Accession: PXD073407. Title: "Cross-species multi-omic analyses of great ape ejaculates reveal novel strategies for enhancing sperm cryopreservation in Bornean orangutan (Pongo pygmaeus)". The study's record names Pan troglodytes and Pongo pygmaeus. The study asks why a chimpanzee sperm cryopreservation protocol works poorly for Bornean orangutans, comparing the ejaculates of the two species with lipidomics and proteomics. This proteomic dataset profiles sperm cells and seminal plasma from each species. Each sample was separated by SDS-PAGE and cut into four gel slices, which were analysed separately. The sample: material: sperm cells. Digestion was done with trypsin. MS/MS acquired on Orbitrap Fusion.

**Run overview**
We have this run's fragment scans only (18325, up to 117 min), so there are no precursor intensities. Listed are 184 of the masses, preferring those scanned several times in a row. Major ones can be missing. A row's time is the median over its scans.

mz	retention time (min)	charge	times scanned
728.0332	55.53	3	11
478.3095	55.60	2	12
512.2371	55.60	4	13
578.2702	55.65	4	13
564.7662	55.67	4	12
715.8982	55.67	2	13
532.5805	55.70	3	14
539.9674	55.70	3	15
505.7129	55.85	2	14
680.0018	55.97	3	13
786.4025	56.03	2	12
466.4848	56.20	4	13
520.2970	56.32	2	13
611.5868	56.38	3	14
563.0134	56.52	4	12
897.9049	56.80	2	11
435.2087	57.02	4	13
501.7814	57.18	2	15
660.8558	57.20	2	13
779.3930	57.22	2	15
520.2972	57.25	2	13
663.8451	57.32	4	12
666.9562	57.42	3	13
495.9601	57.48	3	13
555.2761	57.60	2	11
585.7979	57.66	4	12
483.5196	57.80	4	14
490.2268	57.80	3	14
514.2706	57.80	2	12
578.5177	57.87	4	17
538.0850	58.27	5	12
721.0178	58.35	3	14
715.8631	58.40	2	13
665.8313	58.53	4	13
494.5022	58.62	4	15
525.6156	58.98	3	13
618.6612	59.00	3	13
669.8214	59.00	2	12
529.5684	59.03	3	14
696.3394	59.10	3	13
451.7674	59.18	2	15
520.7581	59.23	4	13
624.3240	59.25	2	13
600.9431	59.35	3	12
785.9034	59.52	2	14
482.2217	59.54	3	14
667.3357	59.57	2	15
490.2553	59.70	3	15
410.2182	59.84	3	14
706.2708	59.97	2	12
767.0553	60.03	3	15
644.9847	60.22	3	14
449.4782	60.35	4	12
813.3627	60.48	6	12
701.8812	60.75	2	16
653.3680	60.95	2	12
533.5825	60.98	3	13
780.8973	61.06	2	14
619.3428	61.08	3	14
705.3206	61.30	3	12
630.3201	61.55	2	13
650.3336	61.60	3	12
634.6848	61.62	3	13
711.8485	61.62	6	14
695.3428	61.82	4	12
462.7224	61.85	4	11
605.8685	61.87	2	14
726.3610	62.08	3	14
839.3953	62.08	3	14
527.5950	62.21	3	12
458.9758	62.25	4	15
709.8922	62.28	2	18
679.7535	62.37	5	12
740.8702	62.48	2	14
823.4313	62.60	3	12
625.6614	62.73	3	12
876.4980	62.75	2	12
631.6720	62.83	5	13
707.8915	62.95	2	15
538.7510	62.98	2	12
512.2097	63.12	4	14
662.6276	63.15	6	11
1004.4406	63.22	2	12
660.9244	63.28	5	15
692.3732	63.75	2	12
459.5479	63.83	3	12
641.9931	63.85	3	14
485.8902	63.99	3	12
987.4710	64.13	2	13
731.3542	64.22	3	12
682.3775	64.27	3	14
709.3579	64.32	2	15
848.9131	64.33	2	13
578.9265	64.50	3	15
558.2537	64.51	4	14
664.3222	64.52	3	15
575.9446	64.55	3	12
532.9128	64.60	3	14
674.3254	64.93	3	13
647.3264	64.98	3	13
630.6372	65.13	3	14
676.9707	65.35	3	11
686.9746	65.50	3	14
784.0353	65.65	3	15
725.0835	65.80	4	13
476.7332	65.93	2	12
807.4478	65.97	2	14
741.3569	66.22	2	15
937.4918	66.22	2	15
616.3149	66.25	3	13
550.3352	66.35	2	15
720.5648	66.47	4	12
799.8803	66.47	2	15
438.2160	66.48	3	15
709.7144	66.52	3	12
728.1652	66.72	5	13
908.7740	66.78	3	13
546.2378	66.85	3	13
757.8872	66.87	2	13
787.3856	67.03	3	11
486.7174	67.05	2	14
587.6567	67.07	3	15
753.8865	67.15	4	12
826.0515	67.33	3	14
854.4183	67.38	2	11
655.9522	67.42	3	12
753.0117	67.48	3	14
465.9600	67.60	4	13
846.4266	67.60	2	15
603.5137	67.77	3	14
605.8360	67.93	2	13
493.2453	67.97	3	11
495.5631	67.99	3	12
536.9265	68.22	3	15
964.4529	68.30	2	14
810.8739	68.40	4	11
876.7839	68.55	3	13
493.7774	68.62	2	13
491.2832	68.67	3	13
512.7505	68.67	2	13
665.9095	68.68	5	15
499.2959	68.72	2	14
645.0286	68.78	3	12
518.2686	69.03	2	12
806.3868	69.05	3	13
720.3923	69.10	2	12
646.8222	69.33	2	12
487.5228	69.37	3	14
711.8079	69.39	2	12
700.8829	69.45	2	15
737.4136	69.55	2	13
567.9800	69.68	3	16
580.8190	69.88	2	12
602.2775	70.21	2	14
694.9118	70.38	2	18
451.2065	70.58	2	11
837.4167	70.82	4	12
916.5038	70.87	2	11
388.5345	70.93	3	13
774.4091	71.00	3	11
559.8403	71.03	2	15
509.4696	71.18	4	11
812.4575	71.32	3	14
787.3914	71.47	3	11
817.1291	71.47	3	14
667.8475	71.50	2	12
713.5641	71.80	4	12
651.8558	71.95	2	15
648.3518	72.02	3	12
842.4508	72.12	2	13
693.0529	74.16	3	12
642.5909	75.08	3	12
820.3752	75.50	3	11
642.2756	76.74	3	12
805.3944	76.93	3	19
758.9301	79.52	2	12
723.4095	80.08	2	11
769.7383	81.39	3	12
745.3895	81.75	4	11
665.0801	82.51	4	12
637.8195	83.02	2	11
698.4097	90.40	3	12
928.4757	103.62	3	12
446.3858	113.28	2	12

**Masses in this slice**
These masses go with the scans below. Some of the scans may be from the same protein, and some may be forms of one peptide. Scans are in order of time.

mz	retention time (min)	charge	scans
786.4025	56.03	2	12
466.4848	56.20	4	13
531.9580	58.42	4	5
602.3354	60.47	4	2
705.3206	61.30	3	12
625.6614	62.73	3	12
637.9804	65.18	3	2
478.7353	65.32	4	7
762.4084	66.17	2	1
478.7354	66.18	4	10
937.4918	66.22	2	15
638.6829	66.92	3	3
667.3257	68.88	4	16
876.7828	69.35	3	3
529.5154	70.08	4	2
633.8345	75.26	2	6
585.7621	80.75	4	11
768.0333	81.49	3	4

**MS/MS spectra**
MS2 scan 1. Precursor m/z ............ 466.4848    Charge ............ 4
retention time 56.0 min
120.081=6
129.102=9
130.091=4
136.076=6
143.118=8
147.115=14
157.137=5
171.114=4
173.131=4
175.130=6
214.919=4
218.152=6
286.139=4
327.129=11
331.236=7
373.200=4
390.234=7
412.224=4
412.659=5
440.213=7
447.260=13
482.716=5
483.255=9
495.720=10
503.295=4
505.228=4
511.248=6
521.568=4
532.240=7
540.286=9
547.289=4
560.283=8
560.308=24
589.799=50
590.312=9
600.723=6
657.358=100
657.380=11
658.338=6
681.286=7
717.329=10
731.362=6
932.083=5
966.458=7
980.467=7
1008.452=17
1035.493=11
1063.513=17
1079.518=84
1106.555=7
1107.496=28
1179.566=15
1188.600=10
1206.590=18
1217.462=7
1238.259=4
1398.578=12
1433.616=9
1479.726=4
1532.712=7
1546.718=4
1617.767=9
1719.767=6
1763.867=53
Putative peptide: none found

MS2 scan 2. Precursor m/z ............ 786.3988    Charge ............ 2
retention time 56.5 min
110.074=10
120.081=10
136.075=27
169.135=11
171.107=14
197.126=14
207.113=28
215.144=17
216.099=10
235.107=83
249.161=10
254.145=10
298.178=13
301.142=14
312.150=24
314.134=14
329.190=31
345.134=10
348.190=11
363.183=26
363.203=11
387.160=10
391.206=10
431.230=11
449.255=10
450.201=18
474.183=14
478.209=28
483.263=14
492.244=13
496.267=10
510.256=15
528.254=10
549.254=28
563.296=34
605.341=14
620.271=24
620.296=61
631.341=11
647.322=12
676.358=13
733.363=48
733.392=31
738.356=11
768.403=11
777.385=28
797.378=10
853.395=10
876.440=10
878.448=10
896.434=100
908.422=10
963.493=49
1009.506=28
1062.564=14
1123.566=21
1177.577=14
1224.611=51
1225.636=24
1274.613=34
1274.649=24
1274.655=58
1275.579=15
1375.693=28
Putative peptide: AYLTNLYIAADSEK
Chance of being right: 0.90
Peak labels: immonium Y = 136.075 | a2 = 207.113 | int(TN) = 216.099 | b2 = 235.107 | b3 = 348.190 | y3 = 363.183 | b4-H2O = 431.230 | y4 = 478.209 | int(YLTN) = 492.244 | y9-H2O 2+ = 496.267 | y5 = 549.254 | y6 = 620.296 | b6 = 676.358 | y7 = 733.363 | parent-H2O 2+ = 777.385 | y8 = 896.434 | y9 = 1009.506 | y10 = 1123.566 | y11 = 1224.611

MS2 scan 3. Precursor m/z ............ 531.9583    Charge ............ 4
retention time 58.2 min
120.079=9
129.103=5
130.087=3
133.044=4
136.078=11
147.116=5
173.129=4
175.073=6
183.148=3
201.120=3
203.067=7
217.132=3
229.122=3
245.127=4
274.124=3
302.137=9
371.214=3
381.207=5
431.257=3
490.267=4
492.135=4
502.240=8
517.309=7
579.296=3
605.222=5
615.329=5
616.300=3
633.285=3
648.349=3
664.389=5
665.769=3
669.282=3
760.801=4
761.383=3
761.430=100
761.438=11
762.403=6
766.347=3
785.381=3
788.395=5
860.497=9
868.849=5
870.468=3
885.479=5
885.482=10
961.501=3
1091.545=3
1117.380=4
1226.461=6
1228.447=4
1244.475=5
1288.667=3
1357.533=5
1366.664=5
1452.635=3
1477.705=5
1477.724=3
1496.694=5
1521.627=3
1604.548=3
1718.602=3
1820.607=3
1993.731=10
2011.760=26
Putative peptide: no confident match

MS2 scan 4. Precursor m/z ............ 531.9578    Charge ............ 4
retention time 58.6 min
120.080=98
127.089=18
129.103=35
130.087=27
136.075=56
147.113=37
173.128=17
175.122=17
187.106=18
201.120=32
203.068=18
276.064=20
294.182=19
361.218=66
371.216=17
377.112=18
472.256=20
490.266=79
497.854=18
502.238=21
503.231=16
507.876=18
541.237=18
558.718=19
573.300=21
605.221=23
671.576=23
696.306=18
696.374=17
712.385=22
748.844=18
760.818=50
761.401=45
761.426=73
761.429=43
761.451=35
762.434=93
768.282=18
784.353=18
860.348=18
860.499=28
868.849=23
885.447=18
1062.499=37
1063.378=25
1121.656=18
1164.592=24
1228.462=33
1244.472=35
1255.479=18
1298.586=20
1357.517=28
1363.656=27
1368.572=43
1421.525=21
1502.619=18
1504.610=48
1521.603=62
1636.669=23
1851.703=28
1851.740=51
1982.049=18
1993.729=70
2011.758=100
Putative peptide: no peptide assigned

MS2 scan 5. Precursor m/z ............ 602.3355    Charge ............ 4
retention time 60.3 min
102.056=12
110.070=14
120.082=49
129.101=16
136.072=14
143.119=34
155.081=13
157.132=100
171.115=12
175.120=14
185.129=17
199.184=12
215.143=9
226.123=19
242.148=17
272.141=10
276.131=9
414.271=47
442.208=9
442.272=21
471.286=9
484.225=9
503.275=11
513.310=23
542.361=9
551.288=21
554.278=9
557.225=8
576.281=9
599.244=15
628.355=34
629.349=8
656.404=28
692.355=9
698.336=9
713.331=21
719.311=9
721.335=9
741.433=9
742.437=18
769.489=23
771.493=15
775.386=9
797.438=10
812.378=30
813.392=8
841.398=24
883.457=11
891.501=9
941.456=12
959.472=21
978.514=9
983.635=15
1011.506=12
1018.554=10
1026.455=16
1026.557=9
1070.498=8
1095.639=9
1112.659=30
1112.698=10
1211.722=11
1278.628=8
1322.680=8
Putative peptide: AIGISNFNHLQVETILNKPGLK
Chance of being right: 0.99
Peak labels: immonium E = 102.056 | immonium H = 110.070 | immonium F = 120.082 | y1-H2O = 129.101 | a2 = 157.132 | b2 = 185.129 | b3 = 242.148 | y4 = 414.271 | b5 = 442.272 | y5 = 542.361 | y6 = 656.404 | y7 = 769.489 | y9 = 983.635 | y18 2+ = 1026.557 | y10-NH3 = 1095.639 | y10 = 1112.659 | y11 = 1211.722

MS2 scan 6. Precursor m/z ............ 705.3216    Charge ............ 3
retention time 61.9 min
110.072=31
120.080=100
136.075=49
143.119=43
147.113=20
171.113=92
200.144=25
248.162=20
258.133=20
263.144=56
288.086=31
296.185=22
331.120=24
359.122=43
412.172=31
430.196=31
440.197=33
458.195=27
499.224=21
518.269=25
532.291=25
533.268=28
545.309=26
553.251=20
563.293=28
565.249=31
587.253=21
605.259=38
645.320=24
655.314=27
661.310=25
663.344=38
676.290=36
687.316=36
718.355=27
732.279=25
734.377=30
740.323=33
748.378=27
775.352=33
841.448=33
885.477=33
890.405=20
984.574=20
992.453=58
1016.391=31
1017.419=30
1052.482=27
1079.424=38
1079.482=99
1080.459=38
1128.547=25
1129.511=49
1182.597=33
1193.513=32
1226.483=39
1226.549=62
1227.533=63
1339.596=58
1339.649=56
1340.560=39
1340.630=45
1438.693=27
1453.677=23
Putative peptide: VAFDGDAVLFSDESEHFTK
Chance of being right: 0.99
Peak labels: immonium H = 110.072 | immonium F = 120.080 | a2 = 143.119 | y1 = 147.113 | b2 = 171.113 | y2 = 248.162 | y4-NH3 2+ = 258.133 | int(DGD) = 288.086 | int(DGDA) = 359.122 | y7-H2O 2+ = 430.196 | y4 = 532.291 | b6-H2O = 587.253 | b6 = 605.259 | y11-H2O 2+ = 661.310 | b7 = 676.290 | b8 = 775.352 | y16-NH3 2+ = 890.405 | y9 = 1079.482 | y10 = 1226.549 | y11 = 1339.596 | y12 = 1438.693 | b14 = 1453.677

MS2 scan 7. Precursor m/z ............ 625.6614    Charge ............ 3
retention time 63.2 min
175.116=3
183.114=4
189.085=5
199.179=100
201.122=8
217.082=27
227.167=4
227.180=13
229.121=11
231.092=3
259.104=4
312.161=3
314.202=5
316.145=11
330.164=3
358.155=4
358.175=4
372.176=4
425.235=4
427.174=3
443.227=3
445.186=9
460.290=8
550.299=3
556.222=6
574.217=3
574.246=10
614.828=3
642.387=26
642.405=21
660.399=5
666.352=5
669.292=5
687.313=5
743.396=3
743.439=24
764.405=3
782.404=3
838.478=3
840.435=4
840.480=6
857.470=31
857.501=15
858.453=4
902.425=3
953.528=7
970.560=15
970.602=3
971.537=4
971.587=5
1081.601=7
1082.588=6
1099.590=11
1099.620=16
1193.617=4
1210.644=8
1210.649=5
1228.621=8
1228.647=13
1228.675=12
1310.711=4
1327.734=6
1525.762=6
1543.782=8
Putative peptide: LLSEVEELNM[Carbamidomethyl]SLTALR
Chance of being right: 0.30
Peak labels: y1 = 175.116 | a2 = 199.179 | b2 = 227.180 | b3 = 314.202 | int(LSE) = 330.164 | int(EEL) = 372.176 | b4-H2O = 425.235 | y4 = 460.290 | y6-H2O = 642.387 | y6 = 660.399 | b7-H2O = 782.404 | y13-H2O = 1543.782

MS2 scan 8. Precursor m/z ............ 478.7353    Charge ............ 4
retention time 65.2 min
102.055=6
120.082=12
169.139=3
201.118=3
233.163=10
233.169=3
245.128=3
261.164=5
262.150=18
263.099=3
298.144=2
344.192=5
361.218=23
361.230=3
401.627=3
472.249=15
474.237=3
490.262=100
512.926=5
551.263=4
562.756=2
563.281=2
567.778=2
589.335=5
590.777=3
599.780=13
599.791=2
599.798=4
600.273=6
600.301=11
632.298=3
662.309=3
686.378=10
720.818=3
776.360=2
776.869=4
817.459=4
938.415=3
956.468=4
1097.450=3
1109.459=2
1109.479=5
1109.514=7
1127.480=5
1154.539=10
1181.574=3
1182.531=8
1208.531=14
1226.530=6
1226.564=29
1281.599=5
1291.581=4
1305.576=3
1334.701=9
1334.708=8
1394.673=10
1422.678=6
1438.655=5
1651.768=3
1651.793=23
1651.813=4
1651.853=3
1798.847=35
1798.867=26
Putative peptide: LFDSDPITVTVPVEVSR plus a calcium ion in place of two protons (+37.947 Da), site not determined
Chance of being right: 0.90
Peak labels: immonium E = 102.055 | immonium F = 120.082 | a2 = 233.163 | y2-NH3 = 245.128 | b2 = 261.164 | y2 = 262.150 | y3-NH3 = 344.192 | y3 = 361.218 | y4-H2O = 472.249 | parent-H2O 4+ = 474.237 | y4 = 490.262 | y5 = 589.335 | y6 = 686.378 | parent 2+ = 956.468 | b10-H2O = 1109.479 | b10 = 1127.480 | b11-H2O = 1208.531 | b11 = 1226.564 | b13 = 1422.678 | y15 = 1651.793 | y16 = 1798.847

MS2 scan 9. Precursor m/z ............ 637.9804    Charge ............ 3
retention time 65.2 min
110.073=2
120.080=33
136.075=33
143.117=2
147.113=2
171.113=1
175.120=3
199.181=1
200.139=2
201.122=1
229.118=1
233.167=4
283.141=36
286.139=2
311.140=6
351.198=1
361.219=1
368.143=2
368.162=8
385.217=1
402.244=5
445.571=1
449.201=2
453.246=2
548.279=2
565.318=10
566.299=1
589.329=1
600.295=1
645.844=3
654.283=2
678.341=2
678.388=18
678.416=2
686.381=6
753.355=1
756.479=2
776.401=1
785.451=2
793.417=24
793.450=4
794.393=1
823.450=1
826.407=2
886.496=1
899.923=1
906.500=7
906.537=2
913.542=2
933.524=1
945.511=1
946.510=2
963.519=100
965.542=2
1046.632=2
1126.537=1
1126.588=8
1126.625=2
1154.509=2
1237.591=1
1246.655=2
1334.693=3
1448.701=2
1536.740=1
Putative peptide: LFDSDPITVTVPVEVSR + a potassium ion in place of a proton (+37.956 Da) (site open)
Chance of being right: 0.40
Peak labels: immonium F = 120.080 | y1 = 175.120 | a2 = 233.167 | y3 = 361.219 | y5 = 589.329 | y16 3+ = 600.295 | y6 = 686.381 | y7 = 785.451 | y15 2+ = 826.407 | y8 = 886.496 | y16 2+ = 899.923 | y14 = 1536.740

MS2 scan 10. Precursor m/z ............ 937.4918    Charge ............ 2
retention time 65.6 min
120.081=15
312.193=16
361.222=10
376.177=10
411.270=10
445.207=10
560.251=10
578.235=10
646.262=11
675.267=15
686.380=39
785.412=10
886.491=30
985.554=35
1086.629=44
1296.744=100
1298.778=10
Putative peptide: LFDSDPITVTVPVEVSR
Chance of being right: 0.90
Peak labels: immonium F = 120.081 | y3 = 361.222 | b3 = 376.177 | b4-H2O = 445.207 | b5 = 578.235 | y6 = 686.380 | y8 = 886.491 | y9 = 985.554 | y10 = 1086.629 | y12 = 1296.744

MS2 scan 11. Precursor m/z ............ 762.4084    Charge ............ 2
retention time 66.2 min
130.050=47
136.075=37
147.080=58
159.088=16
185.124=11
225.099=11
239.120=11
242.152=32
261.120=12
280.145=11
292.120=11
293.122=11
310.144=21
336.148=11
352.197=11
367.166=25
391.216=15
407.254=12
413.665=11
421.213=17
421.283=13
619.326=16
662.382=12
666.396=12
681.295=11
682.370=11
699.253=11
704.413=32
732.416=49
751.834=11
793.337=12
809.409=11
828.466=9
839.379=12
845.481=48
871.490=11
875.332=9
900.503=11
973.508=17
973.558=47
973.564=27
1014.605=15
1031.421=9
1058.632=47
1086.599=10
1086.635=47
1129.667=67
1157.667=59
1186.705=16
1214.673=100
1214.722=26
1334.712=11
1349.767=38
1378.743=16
Putative peptide: TRYPTILQLAGYQ
Chance of being right: 0.99
Peak labels: y1-NH3 = 130.050 | immonium Y = 136.075 | y1 = 147.080 | int(LQ) = 242.152 | y2 = 310.144 | y3 = 367.166 | b3 = 421.213 | b5 = 619.326 | a6 = 704.413 | b6 = 732.416 | b7-NH3 = 828.466 | b7 = 845.481 | b8 = 973.558 | y10-NH3 = 1086.599 | b9 = 1086.635 | b10 = 1157.667 | a11 = 1186.705 | b11 = 1214.673

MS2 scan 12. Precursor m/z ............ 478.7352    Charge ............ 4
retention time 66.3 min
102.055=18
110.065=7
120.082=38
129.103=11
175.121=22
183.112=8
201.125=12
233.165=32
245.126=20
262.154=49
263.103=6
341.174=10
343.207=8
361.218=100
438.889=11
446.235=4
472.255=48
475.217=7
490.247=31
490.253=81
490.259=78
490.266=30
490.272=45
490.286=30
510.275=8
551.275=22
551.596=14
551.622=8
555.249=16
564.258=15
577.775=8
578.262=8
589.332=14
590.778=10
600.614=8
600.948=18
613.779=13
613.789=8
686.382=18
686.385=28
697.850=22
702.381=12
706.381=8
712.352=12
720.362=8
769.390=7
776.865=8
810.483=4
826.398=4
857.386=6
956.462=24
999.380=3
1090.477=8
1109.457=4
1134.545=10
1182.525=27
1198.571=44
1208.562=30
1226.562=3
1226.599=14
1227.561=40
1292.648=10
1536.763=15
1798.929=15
Same precursor as scan 8. A modification may sit on another residue here, which would move the fragments between the two sites. Shared peaks include that scan's b11, y2, y3, y4, y5 and y6.
Putative peptide: LFDSDPITVTVPVEVSR, carrying a calcium ion in place of two protons (+37.947 Da) at an undetermined site
Chance of being right: 0.90
Peak labels: immonium E = 102.055 | immonium F = 120.082 | y1 = 175.121 | a2 = 233.165 | y2-NH3 = 245.126 | y2 = 262.154 | y3-H2O = 343.207 | y3 = 361.218 | y4-H2O = 472.255 | y4 = 490.259 | y5 = 589.332 | y6 = 686.382 | y15 2+ = 826.398 | a11 = 1198.571 | b11-H2O = 1208.562 | b11 = 1226.562 | y14 = 1536.763

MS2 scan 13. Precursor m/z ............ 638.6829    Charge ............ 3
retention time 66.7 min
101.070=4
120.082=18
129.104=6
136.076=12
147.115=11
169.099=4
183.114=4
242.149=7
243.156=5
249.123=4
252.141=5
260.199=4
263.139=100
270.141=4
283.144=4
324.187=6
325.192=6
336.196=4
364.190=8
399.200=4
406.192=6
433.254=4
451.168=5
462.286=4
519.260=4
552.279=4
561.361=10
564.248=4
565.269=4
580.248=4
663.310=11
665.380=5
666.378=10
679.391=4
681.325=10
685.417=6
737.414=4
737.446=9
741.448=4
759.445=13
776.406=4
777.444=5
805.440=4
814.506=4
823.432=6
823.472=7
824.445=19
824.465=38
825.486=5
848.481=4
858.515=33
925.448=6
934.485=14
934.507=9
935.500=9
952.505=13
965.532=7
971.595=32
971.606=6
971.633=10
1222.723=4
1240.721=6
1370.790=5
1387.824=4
Putative peptide: KPHVVPTVLPATFYTPF
Chance of being right: 0.99
Peak labels: immonium F = 120.082 | immonium Y = 136.076 | y2 = 263.139 | y3 = 364.190 | int(PHVV) = 433.254 | b4 = 462.286 | b5 = 561.361 | int(PATFYT) = 681.325 | b7-H2O = 741.448 | b7 = 759.445 | b8 = 858.515 | y8-H2O = 925.448 | b9 = 971.606 | b12-H2O = 1222.723 | b12 = 1240.721 | b13-NH3 = 1370.790 | b13 = 1387.824

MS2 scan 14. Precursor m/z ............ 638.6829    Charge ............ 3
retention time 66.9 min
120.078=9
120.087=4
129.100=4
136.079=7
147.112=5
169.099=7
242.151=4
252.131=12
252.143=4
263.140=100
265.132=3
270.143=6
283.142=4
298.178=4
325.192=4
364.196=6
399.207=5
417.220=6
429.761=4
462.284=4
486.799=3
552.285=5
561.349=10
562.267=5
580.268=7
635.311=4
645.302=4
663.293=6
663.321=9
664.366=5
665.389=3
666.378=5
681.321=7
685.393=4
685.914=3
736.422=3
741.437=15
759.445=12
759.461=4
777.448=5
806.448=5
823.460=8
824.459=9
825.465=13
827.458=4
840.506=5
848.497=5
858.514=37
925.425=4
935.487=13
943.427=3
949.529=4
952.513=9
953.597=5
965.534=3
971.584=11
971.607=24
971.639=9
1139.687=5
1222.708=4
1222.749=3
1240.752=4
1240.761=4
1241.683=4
The same precursor as scan 13 and at about the same time. Recurring here: scan 13's b4, b5, b7, b8, b9 and y2.
Putative peptide: KPHVVPTVLPATFYTPF
Chance of being right: 0.99
Peak labels: immonium F = 120.078 | y2 = 263.140 | int(PAT) = 270.143 | b8 2+ = 429.761 | b4 = 462.284 | b5 = 561.349 | int(PATFYT) = 681.321 | b13-H2O 2+ = 685.393 | b7-H2O = 741.437 | b7 = 759.445 | b8-H2O = 840.506 | b8 = 858.514 | b9-H2O = 953.597 | b9 = 971.607 | b11 = 1139.687 | b12-H2O = 1222.749 | b12 = 1240.752

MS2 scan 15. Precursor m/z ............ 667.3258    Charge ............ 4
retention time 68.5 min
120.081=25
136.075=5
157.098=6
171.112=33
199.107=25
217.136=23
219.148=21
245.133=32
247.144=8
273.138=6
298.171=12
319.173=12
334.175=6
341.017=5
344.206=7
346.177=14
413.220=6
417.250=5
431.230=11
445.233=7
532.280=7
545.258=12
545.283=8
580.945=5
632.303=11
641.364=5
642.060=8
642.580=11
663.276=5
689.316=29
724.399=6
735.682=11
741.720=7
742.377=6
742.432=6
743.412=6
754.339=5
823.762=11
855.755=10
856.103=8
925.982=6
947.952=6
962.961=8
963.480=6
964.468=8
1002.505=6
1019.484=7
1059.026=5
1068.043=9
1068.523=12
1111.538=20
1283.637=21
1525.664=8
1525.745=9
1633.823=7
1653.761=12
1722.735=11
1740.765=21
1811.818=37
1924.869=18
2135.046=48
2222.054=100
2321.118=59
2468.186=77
Putative peptide: unassigned

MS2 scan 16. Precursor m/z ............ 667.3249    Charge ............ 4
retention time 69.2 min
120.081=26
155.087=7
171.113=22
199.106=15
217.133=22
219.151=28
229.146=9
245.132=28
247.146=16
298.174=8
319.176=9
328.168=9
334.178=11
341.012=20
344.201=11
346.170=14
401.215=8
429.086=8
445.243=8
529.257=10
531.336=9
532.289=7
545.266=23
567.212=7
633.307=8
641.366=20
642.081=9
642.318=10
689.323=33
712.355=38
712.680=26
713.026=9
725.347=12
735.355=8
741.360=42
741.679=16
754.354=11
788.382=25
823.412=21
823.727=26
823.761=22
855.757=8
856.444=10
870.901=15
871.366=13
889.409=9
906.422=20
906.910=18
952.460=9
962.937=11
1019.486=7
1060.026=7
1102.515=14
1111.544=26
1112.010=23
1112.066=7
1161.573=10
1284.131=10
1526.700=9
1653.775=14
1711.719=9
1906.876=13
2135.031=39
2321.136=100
Putative peptide: unknown

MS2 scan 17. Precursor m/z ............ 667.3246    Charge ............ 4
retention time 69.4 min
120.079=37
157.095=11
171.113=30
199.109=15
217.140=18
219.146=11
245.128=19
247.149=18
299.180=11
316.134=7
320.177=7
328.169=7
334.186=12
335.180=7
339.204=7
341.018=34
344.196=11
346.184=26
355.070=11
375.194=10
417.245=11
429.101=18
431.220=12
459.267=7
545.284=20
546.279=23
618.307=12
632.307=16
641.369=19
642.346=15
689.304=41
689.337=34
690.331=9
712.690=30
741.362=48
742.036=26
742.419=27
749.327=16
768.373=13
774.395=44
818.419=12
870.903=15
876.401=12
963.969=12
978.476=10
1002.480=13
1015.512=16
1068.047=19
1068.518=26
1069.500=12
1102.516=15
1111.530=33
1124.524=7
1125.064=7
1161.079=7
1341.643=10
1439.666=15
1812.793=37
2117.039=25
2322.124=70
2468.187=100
Putative peptide: TPFVSPLLASQSLSIGNQVGSPESGR and a potassium ion in place of a proton (+37.956 Da), position not fixed by the fragments
Chance of being right: 0.40
Peak labels: immonium F = 120.079 | a2 = 171.113 | b2 = 199.109 | b3-H2O = 328.169 | int(PFV) = 344.196 | int(PFVSPL) = 641.369 | b7 = 742.419 | y17 2+ = 870.903 | y21 2+ = 1068.047 | y22 2+ = 1111.530 | y23 2+ = 1161.079 | y21-H2O = 2117.039 | y24 = 2468.187

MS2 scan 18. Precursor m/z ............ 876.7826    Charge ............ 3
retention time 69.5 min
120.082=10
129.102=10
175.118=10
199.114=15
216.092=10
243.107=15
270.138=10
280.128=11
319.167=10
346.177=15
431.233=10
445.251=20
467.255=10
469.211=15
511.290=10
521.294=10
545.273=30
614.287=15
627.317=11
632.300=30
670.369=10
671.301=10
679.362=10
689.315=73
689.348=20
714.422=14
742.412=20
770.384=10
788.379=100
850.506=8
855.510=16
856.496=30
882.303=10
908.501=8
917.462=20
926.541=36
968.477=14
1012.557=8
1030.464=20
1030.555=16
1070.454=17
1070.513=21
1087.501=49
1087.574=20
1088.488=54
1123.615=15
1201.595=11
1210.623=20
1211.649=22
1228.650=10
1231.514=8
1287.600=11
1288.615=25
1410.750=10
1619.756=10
Putative peptide: TPFVSPLLASQSLSIGNQVGSPESGR
Chance of being right: 0.99
Peak labels: immonium F = 120.082 | y1 = 175.118 | int(NQ) = 243.107 | y3 = 319.167 | b3 = 346.177 | b4 = 445.251 | y5 = 545.273 | y6-H2O = 614.287 | y6 = 632.300 | y7-H2O = 671.301 | y7 = 689.315 | a7 = 714.422 | b7 = 742.412 | y8-H2O = 770.384 | y8 = 788.379 | b8 = 855.510 | b9 = 926.541 | y11 = 1087.501 | b11-H2O = 1123.615 | b12-H2O = 1210.623 | b12-NH3 = 1211.649 | b12 = 1228.650 | b14-H2O = 1410.750

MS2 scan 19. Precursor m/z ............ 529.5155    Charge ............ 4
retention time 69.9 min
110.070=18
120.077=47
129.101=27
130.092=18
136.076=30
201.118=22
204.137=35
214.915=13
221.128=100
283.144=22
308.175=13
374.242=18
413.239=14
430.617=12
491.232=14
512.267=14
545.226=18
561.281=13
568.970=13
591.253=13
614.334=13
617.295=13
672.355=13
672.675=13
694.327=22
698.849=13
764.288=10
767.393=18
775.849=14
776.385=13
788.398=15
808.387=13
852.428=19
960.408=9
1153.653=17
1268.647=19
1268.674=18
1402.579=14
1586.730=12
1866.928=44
Putative peptide: TFYGLHQDFPSVVLVGLGK, carrying a calcium ion in place of two protons (+37.947 Da) at an undetermined site
Chance of being right: 0.35
Peak labels: immonium H = 110.070 | immonium F = 120.077 | y1-H2O = 129.101 | immonium Y = 136.076 | y2 = 204.137 | a2 = 221.128 | y4 = 374.242 | y13 2+ = 698.849 | y14 2+ = 767.393 | y16 2+ = 852.428 | y12 = 1268.647 | y17 = 1866.928

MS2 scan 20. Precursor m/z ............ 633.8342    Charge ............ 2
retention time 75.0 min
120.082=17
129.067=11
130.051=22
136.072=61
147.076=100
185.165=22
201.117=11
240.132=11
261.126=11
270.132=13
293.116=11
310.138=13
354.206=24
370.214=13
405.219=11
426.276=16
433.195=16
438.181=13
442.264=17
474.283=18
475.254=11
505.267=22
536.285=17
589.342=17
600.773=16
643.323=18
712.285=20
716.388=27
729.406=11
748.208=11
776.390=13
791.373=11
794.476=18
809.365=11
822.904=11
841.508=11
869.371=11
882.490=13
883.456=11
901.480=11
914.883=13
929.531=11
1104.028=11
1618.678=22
Putative peptide: YPTILQLAGYQ
Chance of being right: 0.99
Peak labels: y1-NH3 = 130.051 | y1 = 147.076 | b2 = 261.126 | y2-NH3 = 293.116 | y2 = 310.138 | b4 = 475.254 | b6 = 716.388

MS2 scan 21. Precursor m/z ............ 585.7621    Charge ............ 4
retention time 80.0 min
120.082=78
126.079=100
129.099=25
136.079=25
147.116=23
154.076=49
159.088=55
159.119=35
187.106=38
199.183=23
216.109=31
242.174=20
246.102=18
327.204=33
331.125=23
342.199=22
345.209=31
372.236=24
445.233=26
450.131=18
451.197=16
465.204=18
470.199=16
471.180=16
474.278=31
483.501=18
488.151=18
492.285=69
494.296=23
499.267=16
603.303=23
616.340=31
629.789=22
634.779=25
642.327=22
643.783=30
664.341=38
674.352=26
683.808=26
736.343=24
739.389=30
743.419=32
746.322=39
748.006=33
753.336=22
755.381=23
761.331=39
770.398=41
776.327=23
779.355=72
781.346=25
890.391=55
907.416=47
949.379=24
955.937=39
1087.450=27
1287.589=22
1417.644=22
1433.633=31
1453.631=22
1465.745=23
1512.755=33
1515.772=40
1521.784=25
Putative peptide: VSGWLQTEFLSFQDGDFPTK and a calcium ion in place of two protons (+37.947 Da), position not fixed by the fragments
Chance of being right: 0.40
Peak labels: immonium F = 120.082 | b2 = 187.106 | y3-H2O = 327.204 | y3 = 345.209 | y4-H2O = 474.278 | y4 = 492.285 | y6 = 664.341 | b7-NH3 = 755.381 | y13-NH3 2+ = 776.327 | y7 = 779.355 | y8-NH3 = 890.391 | y8 = 907.416 | y16 2+ = 955.937 | b12 = 1433.633

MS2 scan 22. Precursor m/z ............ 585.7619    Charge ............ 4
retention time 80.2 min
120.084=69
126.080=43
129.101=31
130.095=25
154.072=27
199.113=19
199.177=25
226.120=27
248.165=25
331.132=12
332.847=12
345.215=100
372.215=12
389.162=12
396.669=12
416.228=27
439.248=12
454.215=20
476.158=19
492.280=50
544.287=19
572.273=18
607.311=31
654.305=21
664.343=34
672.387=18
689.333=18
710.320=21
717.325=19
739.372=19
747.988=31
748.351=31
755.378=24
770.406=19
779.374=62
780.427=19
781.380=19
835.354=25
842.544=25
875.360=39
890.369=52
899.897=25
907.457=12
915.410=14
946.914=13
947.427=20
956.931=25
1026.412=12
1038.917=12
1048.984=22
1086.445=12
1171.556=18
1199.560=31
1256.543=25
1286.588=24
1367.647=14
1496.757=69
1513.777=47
Putative peptide: VSGWLQTEFLSFQDGDFPTK with a calcium ion in place of two protons (+37.947 Da); the site is not settled
Chance of being right: 0.90
Peak labels: immonium F = 120.084 | b3-H2O = 226.120 | y2 = 248.165 | y3 = 345.215 | y8 2+ = 454.215 | y4 = 492.280 | y5 = 607.311 | y6 = 664.343 | b7-NH3 = 755.378 | y7 = 779.374 | y14 2+ = 835.354 | y15-H2O 2+ = 890.369 | y16-H2O 2+ = 946.914 | y16-NH3 2+ = 947.427 | y17 2+ = 1048.984 | b9 = 1086.445 | a10 = 1171.556 | b10 = 1199.560 | b11 = 1286.588

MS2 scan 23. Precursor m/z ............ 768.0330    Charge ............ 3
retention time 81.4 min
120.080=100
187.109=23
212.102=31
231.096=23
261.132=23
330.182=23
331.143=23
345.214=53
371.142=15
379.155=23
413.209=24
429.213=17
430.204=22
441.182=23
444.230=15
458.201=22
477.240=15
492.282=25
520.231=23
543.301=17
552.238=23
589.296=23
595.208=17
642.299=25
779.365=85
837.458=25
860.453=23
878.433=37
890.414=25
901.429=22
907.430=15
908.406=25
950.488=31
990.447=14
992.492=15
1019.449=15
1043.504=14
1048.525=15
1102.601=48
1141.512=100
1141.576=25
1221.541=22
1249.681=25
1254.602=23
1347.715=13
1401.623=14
Compared with scan 22, the neutral mass is about 37.94 Da lighter. Shared peaks include that scan's y3, y4 and y7. Shifted by that mass: that scan's b9 to 1048.525.
Putative peptide: VSGWLQTEFLSFQDGDFPTK
Chance of being right: 0.99
Peak labels: immonium F = 120.080 | b2 = 187.109 | int(TE) = 231.096 | int(SGW) = 331.143 | y3 = 345.214 | b4 = 430.204 | y4 = 492.282 | b5 = 543.301 | y5-H2O = 589.296 | y7 = 779.365 | b8 = 901.429 | y8 = 907.430 | b9 = 1048.525 | y10 = 1141.512 | y11 = 1254.602

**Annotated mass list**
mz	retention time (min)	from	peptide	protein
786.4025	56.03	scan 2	AYLTNLYIAADSEK	NT5C1B
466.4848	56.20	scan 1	unknown	-
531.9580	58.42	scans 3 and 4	unknown	-
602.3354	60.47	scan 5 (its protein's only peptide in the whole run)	AIGISNFNHLQVETILNKPGLK	AKR1B1 (rests on one peptide)
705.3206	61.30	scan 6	VAFDGDAVLFSDESEHFTK	NT5C1B
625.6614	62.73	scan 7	LLSEVEELNM[Carbamidomethyl]SLTALR (only a guess)	TEKT4, if the peptide is right
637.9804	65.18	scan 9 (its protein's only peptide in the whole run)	LFDSDPITVTVPVEVSR + a potassium ion in place of a proton (+37.956 Da) (site open) (only a guess)	CLU, if the peptide is right (rests on one peptide)
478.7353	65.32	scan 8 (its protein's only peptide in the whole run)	LFDSDPITVTVPVEVSR with a calcium ion in place of two protons (+37.947 Da); the site is not settled	CLU (rests on one peptide)
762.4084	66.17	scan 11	TRYPTILQLAGYQ	TEKT4
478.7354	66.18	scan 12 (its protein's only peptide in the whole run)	LFDSDPITVTVPVEVSR and a calcium ion in place of two protons (+37.947 Da), position not fixed by the fragments	CLU (rests on one peptide)
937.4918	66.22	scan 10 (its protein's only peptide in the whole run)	LFDSDPITVTVPVEVSR	CLU (rests on one peptide)
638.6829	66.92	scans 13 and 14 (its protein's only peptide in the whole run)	KPHVVPTVLPATFYTPF	T0143862 isoform 1 (A0A2J8K7J9) (rests on one peptide)
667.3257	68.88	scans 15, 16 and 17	TPFVSPLLASQSLSIGNQVGSPESGR and a potassium ion in place of a proton (+37.956 Da), position not fixed by the fragments (only a guess)	ACRBP, if the peptide is right
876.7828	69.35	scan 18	TPFVSPLLASQSLSIGNQVGSPESGR	ACRBP
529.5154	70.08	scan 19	TFYGLHQDFPSVVLVGLGK and a calcium ion in place of two protons (+37.947 Da), position not fixed by the fragments (only a guess)	LAP3, if the peptide is right
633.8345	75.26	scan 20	YPTILQLAGYQ	TEKT4
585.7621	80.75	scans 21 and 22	VSGWLQTEFLSFQDGDFPTK plus a calcium ion in place of two protons (+37.947 Da), site not determined	ACRBP
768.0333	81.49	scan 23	VSGWLQTEFLSFQDGDFPTK	ACRBP

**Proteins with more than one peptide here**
- Scans 2 and 6: 2 peptides of 5'-nucleotidase, cytosolic IB (NT5C1B, A0A2I3RC86). These scans cover residues 420-433 and 463-481 of its 609 residues.
- Scans 11 and 20: 2 peptides of Tektin (TEKT4, A0A2I3RV37). These scans cover residues 423-435 of its 435 residues. Scan 7 may belong here too.
- Scans 18, 22 and 23: 2 peptides of Acrosin-binding protein (ACRBP, G2HEW0). These scans cover residues 402-427 and 456-475 of its 543 residues. Scans 17 and 21 may belong here too.